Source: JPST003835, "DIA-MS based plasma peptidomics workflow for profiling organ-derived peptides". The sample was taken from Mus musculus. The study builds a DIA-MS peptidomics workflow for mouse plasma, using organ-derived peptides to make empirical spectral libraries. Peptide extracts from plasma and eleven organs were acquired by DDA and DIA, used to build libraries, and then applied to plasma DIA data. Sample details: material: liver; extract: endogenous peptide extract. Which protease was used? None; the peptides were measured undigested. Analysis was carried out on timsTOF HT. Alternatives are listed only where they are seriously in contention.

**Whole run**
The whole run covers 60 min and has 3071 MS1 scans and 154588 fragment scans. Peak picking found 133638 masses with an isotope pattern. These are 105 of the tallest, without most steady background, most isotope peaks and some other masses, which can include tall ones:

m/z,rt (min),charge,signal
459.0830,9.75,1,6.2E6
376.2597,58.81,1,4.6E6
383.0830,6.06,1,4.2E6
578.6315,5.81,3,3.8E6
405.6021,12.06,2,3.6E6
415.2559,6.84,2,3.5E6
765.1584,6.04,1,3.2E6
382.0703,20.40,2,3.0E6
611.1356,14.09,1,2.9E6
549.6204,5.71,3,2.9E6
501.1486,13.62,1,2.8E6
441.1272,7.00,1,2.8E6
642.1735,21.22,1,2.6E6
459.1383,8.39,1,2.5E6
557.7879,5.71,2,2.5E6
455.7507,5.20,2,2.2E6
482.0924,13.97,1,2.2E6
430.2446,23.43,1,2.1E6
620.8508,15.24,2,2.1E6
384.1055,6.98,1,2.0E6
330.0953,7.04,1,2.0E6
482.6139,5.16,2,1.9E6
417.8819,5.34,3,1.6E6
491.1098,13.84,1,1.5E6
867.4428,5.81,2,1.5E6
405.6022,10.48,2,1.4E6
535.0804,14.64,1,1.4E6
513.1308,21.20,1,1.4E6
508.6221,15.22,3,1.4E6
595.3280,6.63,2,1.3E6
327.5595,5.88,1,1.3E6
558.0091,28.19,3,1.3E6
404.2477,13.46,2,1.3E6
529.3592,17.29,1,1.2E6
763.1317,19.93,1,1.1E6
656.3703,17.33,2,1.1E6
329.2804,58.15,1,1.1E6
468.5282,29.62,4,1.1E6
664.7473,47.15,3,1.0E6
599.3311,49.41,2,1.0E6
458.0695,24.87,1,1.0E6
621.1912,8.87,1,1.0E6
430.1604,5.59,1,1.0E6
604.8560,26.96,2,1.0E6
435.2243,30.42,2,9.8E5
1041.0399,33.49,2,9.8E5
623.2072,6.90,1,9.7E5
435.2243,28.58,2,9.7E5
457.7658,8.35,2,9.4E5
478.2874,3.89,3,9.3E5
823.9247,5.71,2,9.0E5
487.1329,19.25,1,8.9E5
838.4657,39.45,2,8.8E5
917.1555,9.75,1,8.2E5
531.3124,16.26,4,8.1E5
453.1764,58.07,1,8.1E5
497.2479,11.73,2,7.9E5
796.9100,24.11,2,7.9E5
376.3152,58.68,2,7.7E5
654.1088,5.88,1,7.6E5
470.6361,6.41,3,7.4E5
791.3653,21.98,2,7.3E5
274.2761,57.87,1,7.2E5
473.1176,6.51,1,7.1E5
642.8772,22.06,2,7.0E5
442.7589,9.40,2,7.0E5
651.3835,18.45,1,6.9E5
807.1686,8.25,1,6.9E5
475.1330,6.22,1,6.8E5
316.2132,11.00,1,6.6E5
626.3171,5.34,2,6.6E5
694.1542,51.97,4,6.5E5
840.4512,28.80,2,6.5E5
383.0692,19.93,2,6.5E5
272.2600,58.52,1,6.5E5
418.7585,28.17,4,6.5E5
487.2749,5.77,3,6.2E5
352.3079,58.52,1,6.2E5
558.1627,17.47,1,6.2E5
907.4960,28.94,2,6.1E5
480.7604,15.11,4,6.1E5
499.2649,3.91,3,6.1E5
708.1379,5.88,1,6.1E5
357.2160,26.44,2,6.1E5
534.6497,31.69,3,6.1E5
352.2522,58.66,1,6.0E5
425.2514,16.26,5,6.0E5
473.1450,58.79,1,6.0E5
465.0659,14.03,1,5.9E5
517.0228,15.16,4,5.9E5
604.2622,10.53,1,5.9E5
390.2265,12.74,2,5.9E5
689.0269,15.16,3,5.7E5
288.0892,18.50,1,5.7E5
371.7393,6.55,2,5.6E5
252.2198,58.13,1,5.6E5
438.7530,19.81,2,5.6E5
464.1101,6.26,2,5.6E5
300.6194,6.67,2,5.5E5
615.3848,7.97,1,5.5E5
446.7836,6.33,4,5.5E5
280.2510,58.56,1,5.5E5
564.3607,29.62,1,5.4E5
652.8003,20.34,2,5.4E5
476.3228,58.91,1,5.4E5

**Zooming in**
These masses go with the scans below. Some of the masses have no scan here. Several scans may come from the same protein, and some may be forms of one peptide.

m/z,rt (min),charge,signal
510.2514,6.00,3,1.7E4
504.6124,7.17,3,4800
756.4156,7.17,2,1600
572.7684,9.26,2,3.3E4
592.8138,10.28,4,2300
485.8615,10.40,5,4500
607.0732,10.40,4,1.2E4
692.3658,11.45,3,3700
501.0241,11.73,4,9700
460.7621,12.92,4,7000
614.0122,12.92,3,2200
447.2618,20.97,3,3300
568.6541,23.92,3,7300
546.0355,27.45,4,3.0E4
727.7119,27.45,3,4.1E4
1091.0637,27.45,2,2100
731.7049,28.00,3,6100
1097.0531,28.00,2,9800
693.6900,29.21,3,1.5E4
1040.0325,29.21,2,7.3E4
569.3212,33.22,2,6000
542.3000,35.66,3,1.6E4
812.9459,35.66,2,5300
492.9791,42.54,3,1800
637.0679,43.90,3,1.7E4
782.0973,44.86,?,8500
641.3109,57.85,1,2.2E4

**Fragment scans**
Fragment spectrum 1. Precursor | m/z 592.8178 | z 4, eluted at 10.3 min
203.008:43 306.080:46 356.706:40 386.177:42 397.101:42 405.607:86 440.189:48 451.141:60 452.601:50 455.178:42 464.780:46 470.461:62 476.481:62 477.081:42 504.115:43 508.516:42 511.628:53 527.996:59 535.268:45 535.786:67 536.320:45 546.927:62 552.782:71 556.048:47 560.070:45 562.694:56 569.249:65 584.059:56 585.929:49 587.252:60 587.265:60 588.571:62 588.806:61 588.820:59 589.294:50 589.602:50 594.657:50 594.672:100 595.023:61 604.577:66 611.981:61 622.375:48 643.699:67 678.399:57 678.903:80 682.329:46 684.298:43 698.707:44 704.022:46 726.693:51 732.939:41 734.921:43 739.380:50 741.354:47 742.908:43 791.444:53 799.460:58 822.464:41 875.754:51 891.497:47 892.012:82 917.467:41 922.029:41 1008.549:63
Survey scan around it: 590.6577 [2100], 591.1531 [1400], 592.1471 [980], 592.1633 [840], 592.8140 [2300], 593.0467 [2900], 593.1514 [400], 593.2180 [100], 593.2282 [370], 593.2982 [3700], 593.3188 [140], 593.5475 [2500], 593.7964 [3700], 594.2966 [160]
Interpretation: HTNSFPSLENSVKPRKQRKD [90%]
Peak labels: 386.177 -> b7++, 440.189 -> b4, 452.601 -> y11+++, 569.249 -> b5-H2O, 587.252 -> b5, 588.571 -> p-NH3++++, 588.820 -> p-NH3++++ isotope, 594.672 -> y15+++, 643.699 -> y16+++, 678.399 -> y11++, 678.903 -> y11++ isotope, 684.298 -> b6, 742.908 -> y12++, 799.460 -> y13++, 891.497 -> y15++, 1008.549 -> y17++

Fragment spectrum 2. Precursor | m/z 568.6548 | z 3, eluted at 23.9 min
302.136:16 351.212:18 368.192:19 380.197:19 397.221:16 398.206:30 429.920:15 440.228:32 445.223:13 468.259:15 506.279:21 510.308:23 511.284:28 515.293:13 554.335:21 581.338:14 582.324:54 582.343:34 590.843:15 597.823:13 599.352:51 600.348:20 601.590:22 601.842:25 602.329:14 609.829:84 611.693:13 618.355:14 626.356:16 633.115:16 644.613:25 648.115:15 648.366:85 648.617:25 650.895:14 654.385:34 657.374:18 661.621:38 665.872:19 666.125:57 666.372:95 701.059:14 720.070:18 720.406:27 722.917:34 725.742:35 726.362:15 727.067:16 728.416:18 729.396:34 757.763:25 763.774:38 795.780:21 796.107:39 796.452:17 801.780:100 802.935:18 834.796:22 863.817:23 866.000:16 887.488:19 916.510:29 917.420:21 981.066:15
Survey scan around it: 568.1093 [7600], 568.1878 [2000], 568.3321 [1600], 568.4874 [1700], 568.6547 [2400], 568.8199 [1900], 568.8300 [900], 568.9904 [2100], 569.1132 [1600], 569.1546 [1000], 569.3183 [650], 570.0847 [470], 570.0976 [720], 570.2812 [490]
Interpretation: CRLLSVGIVDHAKHR [90%]
Peak labels: 609.829 -> y11++, 648.366 -> y5, 654.385 -> b6-H2O, 657.374 -> y12-H2O++, 666.372 -> y12++, 722.917 -> y13++, 729.396 -> b7

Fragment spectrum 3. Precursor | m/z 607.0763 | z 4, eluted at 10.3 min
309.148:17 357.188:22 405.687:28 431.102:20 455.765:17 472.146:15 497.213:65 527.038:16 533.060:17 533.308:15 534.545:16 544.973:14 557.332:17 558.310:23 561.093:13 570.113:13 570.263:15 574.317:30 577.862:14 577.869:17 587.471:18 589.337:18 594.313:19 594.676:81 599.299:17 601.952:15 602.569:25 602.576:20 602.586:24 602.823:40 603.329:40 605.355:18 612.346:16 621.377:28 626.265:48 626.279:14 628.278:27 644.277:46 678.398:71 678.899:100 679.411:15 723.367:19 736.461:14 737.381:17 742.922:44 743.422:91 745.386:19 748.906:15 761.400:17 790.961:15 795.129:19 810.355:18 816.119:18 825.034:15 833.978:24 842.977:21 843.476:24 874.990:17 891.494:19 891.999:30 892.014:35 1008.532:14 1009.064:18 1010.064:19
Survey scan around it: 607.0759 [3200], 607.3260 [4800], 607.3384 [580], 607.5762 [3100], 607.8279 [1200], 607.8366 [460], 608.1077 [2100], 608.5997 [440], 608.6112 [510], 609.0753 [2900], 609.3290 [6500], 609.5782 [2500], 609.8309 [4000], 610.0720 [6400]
Against scan 1, this peptide measures about 57.03 Da heavier. The peaks in common include that scan's y11++, y12++, y15++ and y15+++. Shifted by that mass: that scan's b4 to 497.213 (b5 here), b5 to 644.277 (b6 here).
Interpretation: GHTNSFPSLENSVKPRKQRKD [90%]
Peak labels: 405.687 -> b8-H2O++, 455.765 -> y7-NH3++, 497.213 -> b5, 533.308 -> y13+++, 577.862 -> y9++, 594.676 -> y15+++, 602.569 -> p-H2O++++, 602.823 -> p-NH3++++, 621.377 -> y10++, 626.265 -> b6-H2O, 644.277 -> b6, 678.398 -> y11++, 678.899 -> y11++ isotope, 742.922 -> y12++, 790.961 -> y13-NH3++, 810.355 -> b8-H2O, 833.978 -> y14-H2O++, 842.977 -> y14++, 843.476 -> y14++ isotope, 891.494 -> y15++, 891.999 -> y15++ isotope

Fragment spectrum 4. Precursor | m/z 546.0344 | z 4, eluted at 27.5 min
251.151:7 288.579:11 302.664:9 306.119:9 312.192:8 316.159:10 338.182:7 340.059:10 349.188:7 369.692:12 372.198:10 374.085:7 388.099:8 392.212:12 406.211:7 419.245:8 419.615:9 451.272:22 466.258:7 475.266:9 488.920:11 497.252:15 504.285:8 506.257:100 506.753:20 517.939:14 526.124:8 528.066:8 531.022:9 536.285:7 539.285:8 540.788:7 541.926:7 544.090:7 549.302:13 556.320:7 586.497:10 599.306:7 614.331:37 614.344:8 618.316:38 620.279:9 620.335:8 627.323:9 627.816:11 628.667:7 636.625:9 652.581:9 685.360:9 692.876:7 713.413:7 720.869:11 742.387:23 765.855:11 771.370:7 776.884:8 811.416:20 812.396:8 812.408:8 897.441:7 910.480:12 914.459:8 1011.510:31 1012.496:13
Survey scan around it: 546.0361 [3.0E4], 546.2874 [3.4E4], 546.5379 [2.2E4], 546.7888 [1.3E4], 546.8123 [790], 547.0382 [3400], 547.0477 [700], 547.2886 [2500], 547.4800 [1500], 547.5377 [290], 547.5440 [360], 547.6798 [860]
Interpretation: LHTVYQSVELPETHQMLR [90%]
Peak labels: 251.151 -> b2, 338.182 -> int(HTV), 406.211 -> b7-H2O++, 419.245 -> y3, 451.272 -> b4, 497.252 -> y8-H2O++, 506.257 -> y8++, 614.331 -> b5, 618.316 -> y10-H2O++, 627.323 -> y10++, 742.387 -> b6, 811.416 -> b7-H2O, 812.396 -> b7-NH3, 897.441 -> y7-NH3, 910.480 -> b8-H2O, 914.459 -> y7, 1011.510 -> y8

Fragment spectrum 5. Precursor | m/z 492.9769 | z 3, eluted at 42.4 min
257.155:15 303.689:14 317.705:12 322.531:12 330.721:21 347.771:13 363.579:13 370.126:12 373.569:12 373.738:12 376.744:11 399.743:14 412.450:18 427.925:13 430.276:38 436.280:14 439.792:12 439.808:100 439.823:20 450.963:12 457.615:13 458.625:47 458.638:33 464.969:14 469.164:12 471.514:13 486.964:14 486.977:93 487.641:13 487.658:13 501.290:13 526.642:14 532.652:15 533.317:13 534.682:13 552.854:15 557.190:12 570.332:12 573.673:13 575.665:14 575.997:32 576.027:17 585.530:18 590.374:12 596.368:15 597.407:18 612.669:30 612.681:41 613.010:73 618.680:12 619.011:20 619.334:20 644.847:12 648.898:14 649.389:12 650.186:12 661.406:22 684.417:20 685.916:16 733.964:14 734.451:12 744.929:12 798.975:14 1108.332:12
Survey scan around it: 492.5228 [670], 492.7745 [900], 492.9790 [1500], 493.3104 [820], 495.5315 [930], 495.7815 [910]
Interpretation: GLLKPGLNVVLEKP [30%]
Peak labels: 399.743 -> y7++, 486.977 -> p-H2O+++, 533.317 -> y10++, 552.854 -> b11++, 684.417 -> y6

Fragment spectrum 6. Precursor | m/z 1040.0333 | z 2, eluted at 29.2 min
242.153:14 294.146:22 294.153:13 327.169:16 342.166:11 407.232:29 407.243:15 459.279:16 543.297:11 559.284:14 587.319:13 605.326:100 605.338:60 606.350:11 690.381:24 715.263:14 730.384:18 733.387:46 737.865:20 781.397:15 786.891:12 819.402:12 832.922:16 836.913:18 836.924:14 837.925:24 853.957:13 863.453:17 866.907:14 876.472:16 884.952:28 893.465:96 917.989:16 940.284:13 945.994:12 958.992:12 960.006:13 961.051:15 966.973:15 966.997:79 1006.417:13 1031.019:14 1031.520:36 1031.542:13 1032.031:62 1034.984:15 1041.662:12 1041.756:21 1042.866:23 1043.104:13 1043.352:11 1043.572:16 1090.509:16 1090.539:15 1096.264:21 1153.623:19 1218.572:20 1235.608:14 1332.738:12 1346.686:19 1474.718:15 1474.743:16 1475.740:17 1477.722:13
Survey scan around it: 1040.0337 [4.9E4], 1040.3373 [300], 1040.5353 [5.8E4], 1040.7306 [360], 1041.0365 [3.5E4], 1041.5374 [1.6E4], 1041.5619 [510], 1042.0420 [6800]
Interpretation: [Acetyl]-ADIQTERAYQKQPTIFQ [99%]
Peak labels: 294.146 -> y2, 327.169 -> int(QPT), 342.166 -> b3, 407.232 -> y3, 587.319 -> y5-H2O, 605.326 -> y5, 690.381 -> y11++, 733.387 -> y6, 737.865 -> b12++, 836.913 -> b14++, 884.952 -> b15-NH3++, 893.465 -> b15++, 966.997 -> b16++, 1031.019 -> p-H2O++, 1031.520 -> p-NH3++, 1032.031 -> p-NH3++ isotope, 1090.509 -> b9, 1218.572 -> b10, 1346.686 -> b11, 1474.718 -> b12

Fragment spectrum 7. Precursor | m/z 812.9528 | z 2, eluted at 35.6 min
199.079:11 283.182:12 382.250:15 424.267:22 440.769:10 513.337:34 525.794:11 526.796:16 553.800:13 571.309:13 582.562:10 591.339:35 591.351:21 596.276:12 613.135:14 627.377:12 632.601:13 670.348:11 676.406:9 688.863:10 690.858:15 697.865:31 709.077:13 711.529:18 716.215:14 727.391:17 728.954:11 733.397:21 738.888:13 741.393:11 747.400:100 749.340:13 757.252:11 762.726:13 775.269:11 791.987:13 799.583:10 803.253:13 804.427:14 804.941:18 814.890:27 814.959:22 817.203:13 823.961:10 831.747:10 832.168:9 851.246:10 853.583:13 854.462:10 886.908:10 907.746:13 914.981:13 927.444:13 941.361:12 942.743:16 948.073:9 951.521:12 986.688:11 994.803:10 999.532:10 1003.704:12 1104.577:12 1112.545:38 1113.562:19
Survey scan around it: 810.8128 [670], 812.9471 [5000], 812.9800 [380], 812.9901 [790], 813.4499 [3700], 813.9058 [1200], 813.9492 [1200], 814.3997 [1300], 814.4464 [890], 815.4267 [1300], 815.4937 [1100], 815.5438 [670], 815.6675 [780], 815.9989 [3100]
Interpretation: NTLDPRGLMNPGKVL [90%]
Peak labels: 424.267 -> int(PRGL), 513.337 -> y5, 591.339 -> y11++, 627.377 -> y6, 688.863 -> b13-H2O++, 697.865 -> b13++, 738.888 -> b14-NH3++, 741.393 -> y7-NH3, 747.400 -> b14++, 804.427 -> p-NH3++, 854.462 -> y8-NH3, 1112.545 -> b10

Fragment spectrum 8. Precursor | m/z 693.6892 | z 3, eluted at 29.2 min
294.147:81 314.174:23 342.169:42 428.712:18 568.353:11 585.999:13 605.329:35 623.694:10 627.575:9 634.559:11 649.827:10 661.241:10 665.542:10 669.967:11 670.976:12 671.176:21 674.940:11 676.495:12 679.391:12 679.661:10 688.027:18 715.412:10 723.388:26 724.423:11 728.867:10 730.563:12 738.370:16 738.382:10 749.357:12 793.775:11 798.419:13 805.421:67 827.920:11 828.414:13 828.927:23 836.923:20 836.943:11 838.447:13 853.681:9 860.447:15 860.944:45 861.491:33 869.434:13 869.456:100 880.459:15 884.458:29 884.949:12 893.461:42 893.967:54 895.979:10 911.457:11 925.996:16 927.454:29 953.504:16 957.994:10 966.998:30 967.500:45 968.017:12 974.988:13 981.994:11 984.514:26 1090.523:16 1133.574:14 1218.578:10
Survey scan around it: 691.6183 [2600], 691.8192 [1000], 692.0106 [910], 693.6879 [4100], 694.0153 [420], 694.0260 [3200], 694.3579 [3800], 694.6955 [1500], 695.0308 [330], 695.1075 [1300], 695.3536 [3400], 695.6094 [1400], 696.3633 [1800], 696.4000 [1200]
Same neutral mass as scan 6, in a different charge state and at about the same time. Shared peaks include that scan's b3, b9, b10, b14++, b15++, b16++, y2 and y5.
Interpretation: [Acetyl]-ADIQTERAYQKQPTIFQ [99%]
Peak labels: 294.147 -> y2, 314.174 -> a3, 342.169 -> b3, 428.712 -> b7++, 605.329 -> y5, 688.027 -> p-NH3+++, 728.867 -> b12-H2O++, 805.421 -> y13++, 827.920 -> b14-H2O++, 828.414 -> b14-NH3++, 836.923 -> b14++, 860.447 -> y14-H2O++, 860.944 -> y14-NH3++, 861.491 -> y7, 869.456 -> y14++, 884.458 -> b15-H2O++, 884.949 -> b15-NH3++, 893.461 -> b15++, 893.967 -> b15++ isotope, 925.996 -> y15++, 927.454 -> b8, 957.994 -> b16-H2O++, 966.998 -> b16++, 967.500 -> b16++ isotope, 974.988 -> y16-NH3++, 1090.523 -> b9, 1218.578 -> b10

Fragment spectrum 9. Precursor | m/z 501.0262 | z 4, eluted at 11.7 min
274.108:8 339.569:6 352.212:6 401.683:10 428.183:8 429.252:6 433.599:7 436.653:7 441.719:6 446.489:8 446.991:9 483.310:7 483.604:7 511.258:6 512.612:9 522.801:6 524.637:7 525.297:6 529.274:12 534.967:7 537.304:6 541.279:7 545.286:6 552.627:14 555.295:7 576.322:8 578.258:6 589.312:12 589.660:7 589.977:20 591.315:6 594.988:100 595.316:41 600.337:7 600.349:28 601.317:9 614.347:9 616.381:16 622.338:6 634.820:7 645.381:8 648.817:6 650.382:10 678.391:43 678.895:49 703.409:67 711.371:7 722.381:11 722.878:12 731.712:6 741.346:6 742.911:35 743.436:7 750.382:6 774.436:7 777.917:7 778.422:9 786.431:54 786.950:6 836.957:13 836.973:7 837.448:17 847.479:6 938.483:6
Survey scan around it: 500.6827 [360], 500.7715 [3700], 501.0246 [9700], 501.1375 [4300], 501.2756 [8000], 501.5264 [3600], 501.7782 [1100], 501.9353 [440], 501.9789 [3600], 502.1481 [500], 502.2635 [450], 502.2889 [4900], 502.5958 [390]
Interpretation: TVQTSEGVRPTAASEARLK [90%]
Peak labels: 352.212 -> y6++, 600.349 -> y11++, 616.381 -> y5, 678.391 -> y13++, 678.895 -> y13++ isotope, 703.409 -> y6, 742.911 -> y14++, 774.436 -> y7, 777.917 -> y15-NH3++, 778.422 -> y15-NH3++ isotope, 786.431 -> y15++, 836.957 -> y16++

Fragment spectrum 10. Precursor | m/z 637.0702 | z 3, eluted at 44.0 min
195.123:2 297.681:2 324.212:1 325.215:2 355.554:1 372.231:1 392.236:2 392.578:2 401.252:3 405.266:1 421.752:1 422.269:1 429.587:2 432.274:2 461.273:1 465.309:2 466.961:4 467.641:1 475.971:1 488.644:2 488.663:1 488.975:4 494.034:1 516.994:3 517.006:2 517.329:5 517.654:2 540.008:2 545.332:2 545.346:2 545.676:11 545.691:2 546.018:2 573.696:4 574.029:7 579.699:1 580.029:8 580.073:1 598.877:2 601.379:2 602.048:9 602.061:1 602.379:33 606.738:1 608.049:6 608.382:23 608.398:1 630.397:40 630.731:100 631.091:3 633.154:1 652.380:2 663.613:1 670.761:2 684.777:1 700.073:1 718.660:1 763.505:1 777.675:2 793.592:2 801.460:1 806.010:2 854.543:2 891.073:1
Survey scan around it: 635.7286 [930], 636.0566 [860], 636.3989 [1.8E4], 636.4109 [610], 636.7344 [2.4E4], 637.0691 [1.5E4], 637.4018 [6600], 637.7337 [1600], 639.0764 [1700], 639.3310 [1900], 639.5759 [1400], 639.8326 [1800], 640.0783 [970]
Interpretation: unknown

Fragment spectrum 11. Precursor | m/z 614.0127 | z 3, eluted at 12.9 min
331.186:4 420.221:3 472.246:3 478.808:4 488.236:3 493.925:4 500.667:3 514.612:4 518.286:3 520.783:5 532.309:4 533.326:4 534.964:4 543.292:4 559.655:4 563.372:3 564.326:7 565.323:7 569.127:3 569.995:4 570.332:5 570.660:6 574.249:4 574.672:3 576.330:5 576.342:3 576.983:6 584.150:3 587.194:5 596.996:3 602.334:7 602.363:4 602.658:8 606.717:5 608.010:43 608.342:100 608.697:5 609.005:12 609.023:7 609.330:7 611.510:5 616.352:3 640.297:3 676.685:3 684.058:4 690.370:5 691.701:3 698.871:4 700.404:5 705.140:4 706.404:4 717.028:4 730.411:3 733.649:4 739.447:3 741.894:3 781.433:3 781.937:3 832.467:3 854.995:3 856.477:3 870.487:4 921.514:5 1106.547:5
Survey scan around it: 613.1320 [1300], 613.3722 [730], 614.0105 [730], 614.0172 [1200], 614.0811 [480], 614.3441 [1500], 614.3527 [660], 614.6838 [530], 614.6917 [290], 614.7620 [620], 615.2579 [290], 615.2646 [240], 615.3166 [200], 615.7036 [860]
Interpretation: QNKVVHVNGFGKITGKN [90%]
Peak labels: 518.286 -> y10++, 532.309 -> y5, 608.010 -> p-H2O+++, 608.342 -> p-NH3+++, 700.404 -> y7-NH3, 706.404 -> b6, 781.433 -> b15-H2O++, 781.937 -> b15-NH3++, 856.477 -> y16++, 921.514 -> y9

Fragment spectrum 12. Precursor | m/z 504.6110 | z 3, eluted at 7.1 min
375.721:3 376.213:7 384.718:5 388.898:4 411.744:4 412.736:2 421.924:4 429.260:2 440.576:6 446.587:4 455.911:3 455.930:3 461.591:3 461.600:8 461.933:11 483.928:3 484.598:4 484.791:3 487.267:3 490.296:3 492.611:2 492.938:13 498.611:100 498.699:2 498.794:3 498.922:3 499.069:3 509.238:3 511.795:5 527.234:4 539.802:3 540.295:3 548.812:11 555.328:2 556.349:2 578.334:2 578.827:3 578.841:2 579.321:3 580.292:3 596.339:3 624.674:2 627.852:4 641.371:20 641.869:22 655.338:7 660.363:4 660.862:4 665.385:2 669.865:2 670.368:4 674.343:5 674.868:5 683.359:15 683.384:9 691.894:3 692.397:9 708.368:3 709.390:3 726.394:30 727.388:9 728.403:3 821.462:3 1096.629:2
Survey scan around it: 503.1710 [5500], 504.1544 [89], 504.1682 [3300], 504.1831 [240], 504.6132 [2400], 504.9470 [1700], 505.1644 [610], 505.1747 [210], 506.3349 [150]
Interpretation: ETGKEKLPRYYK [90%]
Peak labels: 384.718 -> b7-H2O++, 461.600 -> y11+++, 461.933 -> y11+++ isotope, 498.611 -> p-H2O+++, 539.802 -> y8-H2O++, 540.295 -> y8-NH3++, 548.812 -> y8++, 580.292 -> int(PRYY), 641.371 -> y10++, 641.869 -> y10++ isotope, 655.338 -> b6-H2O, 683.359 -> b11++, 683.384 -> y11-NH3++, 691.894 -> y11++, 726.394 -> y5

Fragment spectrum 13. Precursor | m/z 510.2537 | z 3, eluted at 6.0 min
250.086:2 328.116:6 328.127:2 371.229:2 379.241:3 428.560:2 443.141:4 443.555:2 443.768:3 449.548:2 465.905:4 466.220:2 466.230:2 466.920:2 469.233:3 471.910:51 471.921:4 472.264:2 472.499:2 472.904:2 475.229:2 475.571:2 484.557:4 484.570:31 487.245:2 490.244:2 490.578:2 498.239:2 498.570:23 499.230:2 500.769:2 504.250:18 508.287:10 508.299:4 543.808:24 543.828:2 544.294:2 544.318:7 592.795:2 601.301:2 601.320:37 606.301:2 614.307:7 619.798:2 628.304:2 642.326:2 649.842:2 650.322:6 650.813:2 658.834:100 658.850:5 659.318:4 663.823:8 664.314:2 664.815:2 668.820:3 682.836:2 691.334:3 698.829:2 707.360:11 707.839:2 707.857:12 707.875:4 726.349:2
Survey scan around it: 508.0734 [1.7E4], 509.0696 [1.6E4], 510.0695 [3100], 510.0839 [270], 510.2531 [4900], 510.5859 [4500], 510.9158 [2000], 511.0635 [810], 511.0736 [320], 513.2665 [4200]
Interpretation: DPDDAEEQRRVKA [99%]
Peak labels: 328.116 -> b3, 379.241 -> y6++, 443.141 -> b4, 443.768 -> y7++, 471.910 -> y12+++, 504.250 -> p-H2O+++, 508.287 -> y8++, 543.808 -> y9++, 601.320 -> y10++, 650.322 -> y11-NH3++, 658.834 -> y11++, 707.360 -> y12++, 707.857 -> y12++ isotope

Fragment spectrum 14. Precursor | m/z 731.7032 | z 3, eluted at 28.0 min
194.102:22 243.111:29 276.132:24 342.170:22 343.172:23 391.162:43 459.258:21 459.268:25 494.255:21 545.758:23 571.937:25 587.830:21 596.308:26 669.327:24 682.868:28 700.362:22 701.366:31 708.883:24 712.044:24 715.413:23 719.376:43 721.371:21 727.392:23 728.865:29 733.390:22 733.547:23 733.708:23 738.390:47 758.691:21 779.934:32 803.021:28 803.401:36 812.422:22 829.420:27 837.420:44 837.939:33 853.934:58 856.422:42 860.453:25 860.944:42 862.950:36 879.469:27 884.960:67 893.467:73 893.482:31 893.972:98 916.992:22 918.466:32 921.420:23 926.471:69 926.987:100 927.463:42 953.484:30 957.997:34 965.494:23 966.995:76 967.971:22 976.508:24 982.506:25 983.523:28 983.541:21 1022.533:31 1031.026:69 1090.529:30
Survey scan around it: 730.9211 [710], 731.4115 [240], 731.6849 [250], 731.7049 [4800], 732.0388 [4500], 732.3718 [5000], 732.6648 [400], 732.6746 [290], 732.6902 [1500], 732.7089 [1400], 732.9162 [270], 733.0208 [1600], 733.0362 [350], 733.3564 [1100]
Relative to scan 6, this peptide measures about 114.04 Da heavier. The peaks in common include that scan's b3, b9, b15++ and b16++. Moved by the same mass: that scan's y5 to 719.376 (y6 here).
Interpretation: [Acetyl]-ADIQTERAYQKQPTIFQN [90%]
Peak labels: 243.111 -> y2-H2O, 342.170 -> b3, 391.162 -> y3-NH3, 545.758 -> b9++, 701.366 -> y6-H2O, 719.376 -> y6, 728.865 -> b12-H2O++, 738.390 -> y12-H2O++, 803.401 -> y13-NH3++, 829.420 -> y7-H2O, 853.934 -> y14-NH3++, 856.422 -> b7, 884.960 -> b15-NH3++, 893.467 -> b15++, 893.972 -> b15++ isotope, 926.471 -> y15++, 927.463 -> b8, 957.997 -> b16-H2O++, 966.995 -> b16++, 1022.533 -> b17-NH3++, 1031.026 -> b17++, 1090.529 -> b9

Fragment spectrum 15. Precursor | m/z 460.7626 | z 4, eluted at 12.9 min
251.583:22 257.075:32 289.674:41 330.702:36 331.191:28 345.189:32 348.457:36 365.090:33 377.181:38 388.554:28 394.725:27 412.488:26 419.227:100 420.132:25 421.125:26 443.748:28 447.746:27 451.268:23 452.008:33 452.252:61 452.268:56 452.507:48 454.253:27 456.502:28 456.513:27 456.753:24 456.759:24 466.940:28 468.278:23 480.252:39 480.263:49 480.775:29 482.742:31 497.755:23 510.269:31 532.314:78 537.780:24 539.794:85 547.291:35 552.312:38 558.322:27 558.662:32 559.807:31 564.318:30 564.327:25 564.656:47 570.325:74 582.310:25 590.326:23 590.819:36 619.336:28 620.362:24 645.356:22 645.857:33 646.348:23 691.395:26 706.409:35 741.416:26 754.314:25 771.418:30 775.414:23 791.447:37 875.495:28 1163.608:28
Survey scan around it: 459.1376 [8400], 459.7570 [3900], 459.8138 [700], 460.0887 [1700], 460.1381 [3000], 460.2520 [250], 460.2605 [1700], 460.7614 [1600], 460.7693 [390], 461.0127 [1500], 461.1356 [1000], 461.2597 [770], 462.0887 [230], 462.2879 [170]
Interpretation: QNKVVHVNGFGKITGKN [90%]
Peak labels: 330.702 -> y6++, 345.189 -> b6-NH3++, 394.725 -> b7-NH3++, 419.227 -> y4, 452.252 -> y9-H2O++, 452.268 -> b4-H2O, 456.502 -> p-NH3++++, 456.753 -> p-NH3++++ isotope, 480.252 -> b9-NH3++, 532.314 -> y5, 552.312 -> b5-NH3, 582.310 -> b11-NH3++, 590.819 -> b11++, 645.857 -> b12-H2O++, 646.348 -> b12-NH3++, 706.409 -> b6, 1163.608 -> b11-NH3

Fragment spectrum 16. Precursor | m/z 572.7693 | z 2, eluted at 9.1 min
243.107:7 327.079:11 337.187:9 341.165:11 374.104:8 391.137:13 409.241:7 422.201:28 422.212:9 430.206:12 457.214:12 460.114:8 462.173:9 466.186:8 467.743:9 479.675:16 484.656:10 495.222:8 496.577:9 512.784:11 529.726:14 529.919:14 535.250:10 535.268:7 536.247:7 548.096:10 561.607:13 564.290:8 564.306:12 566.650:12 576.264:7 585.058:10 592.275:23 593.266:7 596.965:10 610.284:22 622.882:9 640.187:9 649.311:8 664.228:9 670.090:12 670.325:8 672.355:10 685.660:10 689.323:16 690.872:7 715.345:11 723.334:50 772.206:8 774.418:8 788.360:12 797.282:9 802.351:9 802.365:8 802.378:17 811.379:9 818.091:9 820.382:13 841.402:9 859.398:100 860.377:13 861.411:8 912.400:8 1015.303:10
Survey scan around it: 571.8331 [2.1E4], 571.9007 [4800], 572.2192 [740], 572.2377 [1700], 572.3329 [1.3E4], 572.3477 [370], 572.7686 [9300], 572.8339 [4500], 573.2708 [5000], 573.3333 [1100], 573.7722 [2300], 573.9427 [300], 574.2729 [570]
Interpretation: GPEGPPGEPGPPG [65%]
Peak labels: 535.250 -> b6, 592.275 -> b7, 610.284 -> y7, 689.323 -> y8-H2O, 861.411 -> y10

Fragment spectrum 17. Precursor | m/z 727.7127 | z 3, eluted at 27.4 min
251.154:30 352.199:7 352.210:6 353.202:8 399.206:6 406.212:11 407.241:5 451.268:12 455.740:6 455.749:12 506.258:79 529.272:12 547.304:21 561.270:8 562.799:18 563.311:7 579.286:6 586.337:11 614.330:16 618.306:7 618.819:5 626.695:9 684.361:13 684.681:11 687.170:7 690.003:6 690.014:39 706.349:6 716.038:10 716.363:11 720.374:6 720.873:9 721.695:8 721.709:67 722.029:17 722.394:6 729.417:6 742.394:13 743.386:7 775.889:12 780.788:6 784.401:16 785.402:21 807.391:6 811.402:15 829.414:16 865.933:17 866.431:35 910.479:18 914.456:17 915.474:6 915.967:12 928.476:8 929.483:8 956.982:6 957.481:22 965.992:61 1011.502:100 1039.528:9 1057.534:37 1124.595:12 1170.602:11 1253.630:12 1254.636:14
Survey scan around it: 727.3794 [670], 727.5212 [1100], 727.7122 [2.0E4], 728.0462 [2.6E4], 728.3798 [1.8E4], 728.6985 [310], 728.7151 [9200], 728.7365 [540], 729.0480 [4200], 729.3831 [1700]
The same neutral mass as scan 4, at another charge and at about the same time. Shared peaks include that scan's b2, b4, b5, b6, y7, y8 and y8++.
Interpretation: LHTVYQSVELPETHQMLR [99%]
Peak labels: 251.154 -> b2, 352.199 -> b3, 406.212 -> b7-H2O++, 451.268 -> b4, 455.740 -> b8-H2O++, 506.258 -> y8++, 529.272 -> b9++, 547.304 -> y4, 562.799 -> y9++, 586.337 -> a5, 614.330 -> b5, 618.306 -> y10-H2O++, 684.361 -> y5, 690.014 -> y17+++, 720.374 -> y12++, 720.873 -> y12++ isotope, 721.709 -> p-H2O+++, 722.029 -> p-NH3+++, 742.394 -> b6, 775.889 -> y13-NH3++, 784.401 -> y13++, 785.402 -> y6, 811.402 -> b7-H2O, 829.414 -> b7, 865.933 -> y14++, 866.431 -> y14++ isotope, 910.479 -> b8-H2O, 914.456 -> y7, 915.474 -> y15++, 928.476 -> b8, 929.483 -> b8 isotope, 956.982 -> y16-H2O++, 957.481 -> y16-NH3++, 965.992 -> y16++, 1011.502 -> y8, 1039.528 -> b9-H2O, 1057.534 -> b9, 1124.595 -> y9, 1170.602 -> b10, 1253.630 -> y10, 1254.636 -> y10 isotope

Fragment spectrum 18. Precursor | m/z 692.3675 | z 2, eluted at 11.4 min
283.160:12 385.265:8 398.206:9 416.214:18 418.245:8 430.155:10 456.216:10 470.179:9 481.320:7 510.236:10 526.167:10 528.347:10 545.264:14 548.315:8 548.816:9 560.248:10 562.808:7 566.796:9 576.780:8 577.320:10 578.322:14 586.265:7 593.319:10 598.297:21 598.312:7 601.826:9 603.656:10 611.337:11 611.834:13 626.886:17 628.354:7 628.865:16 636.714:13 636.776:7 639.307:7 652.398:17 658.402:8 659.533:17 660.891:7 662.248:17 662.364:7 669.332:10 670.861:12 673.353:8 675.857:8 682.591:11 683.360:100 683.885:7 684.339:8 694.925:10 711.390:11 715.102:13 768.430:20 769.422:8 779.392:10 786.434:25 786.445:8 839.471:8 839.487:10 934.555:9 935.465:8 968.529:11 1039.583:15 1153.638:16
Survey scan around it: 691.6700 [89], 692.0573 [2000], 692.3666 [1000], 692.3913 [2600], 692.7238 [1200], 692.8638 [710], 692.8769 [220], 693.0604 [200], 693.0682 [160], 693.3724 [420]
Interpretation: ETGKEKLPRYY [99%]
Peak labels: 398.206 -> b4-H2O, 416.214 -> b4, 545.264 -> b5, 548.816 -> y8++, 577.320 -> y9++, 593.319 -> b10-NH3++, 598.297 -> y4, 601.826 -> b10++, 673.353 -> b6, 683.360 -> p-H2O++, 711.390 -> y5, 768.430 -> b7-H2O, 769.422 -> b7-NH3, 786.434 -> b7, 839.471 -> y6, 968.529 -> y7, 1039.583 -> b9, 1153.638 -> y9

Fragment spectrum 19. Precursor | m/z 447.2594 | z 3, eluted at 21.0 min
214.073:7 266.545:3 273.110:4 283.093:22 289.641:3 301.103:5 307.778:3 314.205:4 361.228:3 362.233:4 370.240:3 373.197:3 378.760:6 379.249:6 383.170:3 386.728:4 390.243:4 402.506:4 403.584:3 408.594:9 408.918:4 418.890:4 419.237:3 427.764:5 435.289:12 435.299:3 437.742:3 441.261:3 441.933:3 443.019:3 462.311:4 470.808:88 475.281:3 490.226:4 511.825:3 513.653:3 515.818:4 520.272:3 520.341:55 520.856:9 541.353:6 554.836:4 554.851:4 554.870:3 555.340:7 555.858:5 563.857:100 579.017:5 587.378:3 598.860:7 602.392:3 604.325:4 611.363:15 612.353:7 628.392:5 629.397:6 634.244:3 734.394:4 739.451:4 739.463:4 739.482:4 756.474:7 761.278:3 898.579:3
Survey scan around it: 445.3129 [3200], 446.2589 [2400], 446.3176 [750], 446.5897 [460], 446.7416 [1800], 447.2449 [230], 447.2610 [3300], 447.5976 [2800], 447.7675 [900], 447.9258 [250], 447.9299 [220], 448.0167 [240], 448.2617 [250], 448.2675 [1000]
Interpretation: CAGAPALPLRSKR [90%]
Peak labels: 390.243 -> y3, 435.289 -> y7++, 441.261 -> p-H2O+++, 470.808 -> y8++, 554.851 -> y10++, 739.463 -> y6-NH3, 756.474 -> y6

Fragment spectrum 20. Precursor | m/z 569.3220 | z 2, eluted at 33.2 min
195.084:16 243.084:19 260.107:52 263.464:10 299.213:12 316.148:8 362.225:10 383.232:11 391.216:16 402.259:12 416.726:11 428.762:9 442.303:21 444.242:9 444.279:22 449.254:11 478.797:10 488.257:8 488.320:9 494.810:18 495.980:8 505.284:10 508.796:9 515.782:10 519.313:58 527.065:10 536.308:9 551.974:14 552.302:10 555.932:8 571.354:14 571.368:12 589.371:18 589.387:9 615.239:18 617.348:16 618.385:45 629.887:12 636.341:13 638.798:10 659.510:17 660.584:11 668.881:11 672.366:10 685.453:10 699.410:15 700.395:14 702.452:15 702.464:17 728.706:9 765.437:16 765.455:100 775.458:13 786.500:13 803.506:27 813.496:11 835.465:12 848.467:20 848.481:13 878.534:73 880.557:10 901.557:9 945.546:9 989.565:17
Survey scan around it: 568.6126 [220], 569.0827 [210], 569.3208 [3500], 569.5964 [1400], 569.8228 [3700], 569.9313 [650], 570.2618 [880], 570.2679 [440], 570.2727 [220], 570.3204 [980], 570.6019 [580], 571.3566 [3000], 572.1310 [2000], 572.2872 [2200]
Interpretation: MQIFVKTLTG [99%]
Peak labels: 243.084 -> b2-NH3, 260.107 -> b2, 383.232 -> y7++, 391.216 -> y4, 442.303 -> int(VKTL), 444.279 -> int(KTLT), 488.320 -> int(IFVK), 519.313 -> y5, 618.385 -> y6, 765.455 -> y7, 848.467 -> b7, 878.534 -> y8, 989.565 -> y9-NH3

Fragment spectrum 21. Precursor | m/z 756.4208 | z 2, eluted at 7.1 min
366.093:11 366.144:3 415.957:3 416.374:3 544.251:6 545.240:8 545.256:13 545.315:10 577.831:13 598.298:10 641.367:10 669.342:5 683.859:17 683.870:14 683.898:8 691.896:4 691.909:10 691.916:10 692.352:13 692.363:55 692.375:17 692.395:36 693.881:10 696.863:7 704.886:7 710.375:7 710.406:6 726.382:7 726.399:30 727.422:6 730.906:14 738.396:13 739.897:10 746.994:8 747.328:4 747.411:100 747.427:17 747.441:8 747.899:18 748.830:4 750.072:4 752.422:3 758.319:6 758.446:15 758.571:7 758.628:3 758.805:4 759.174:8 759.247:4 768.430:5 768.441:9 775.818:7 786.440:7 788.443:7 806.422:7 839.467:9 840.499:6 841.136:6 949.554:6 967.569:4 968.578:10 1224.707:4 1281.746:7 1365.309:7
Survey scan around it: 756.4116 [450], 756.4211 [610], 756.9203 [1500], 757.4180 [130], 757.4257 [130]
The same neutral mass as scan 12, in a different charge state and at about the same time. Recurring here: that scan's y5, y10++ and y11++.
Interpretation: ETGKEKLPRYYK [99%]
Peak labels: 545.256 -> b5, 641.367 -> y10++, 691.896 -> y11++, 726.399 -> y5, 747.411 -> p-H2O++, 747.899 -> p-NH3++, 768.430 -> b7-H2O, 786.440 -> b7, 839.467 -> y6, 967.569 -> y7, 1224.707 -> y9, 1281.746 -> y10

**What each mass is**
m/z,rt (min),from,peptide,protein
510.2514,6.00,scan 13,DPDDAEEQRRVKA,Ldhd
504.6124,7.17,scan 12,ETGKEKLPRYYK,Rps11
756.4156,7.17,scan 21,ETGKEKLPRYYK,Rps11
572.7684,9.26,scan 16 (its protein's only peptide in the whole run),GPEGPPGEPGPPG (uncertain),"Col5a2, if the peptide is right (rests on one peptide)"
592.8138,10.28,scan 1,HTNSFPSLENSVKPRKQRKD,Elovl5
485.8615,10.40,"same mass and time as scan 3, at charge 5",GHTNSFPSLENSVKPRKQRKD,Elovl5
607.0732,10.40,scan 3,GHTNSFPSLENSVKPRKQRKD,Elovl5
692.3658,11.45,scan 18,ETGKEKLPRYY,Rps11
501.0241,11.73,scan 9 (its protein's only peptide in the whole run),TVQTSEGVRPTAASEARLK,Afg1l (rests on one peptide)
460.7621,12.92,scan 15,QNKVVHVNGFGKITGKN,Dld
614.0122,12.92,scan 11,QNKVVHVNGFGKITGKN,Dld
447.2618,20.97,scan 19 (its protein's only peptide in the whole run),CAGAPALPLRSKR,Uncharacterized protein (Q8K1Z2) (rests on one peptide)
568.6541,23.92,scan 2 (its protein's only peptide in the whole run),CRLLSVGIVDHAKHR,Mtg2 (rests on one peptide)
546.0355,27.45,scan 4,LHTVYQSVELPETHQMLR,Acads
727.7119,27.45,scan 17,LHTVYQSVELPETHQMLR,Acads
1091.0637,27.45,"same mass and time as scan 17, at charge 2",LHTVYQSVELPETHQMLR,Acads
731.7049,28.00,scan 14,[Acetyl]-ADIQTERAYQKQPTIFQN,Rps11
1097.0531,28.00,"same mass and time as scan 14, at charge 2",[Acetyl]-ADIQTERAYQKQPTIFQN,Rps11
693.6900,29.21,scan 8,[Acetyl]-ADIQTERAYQKQPTIFQ,Rps11
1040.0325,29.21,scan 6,[Acetyl]-ADIQTERAYQKQPTIFQ,Rps11
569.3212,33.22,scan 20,MQIFVKTLTG,Uba52 (or a close relative)
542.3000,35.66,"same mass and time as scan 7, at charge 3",NTLDPRGLMNPGKVL,Ldhd
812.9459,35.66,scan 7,NTLDPRGLMNPGKVL,Ldhd
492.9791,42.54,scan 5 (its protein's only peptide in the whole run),GLLKPGLNVVLEKP (only a guess),"Ebna1bp2, if the peptide is right (rests on one peptide)"
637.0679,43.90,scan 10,unassigned,-
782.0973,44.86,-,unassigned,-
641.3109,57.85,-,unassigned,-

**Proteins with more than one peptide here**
- Scans 1 and 3: 2 peptides of Very long chain fatty acid elongase 5 (Elovl5, Q8BHI7). These scans cover residues 279-299 of its 299 residues.
- Scans 6, 8, 12, 14, 18 and 21: 4 peptides of Small ribosomal subunit protein uS17 (Rps11, P62281). These scans cover residues 2-19 and 27-38 of its 158 residues.
- Scans 7 and 13: 2 peptides of Probable D-lactate dehydrogenase, mitochondrial (Ldhd, Q7TNG8). These scans cover residues 411-423 and 470-484 of its 484 residues.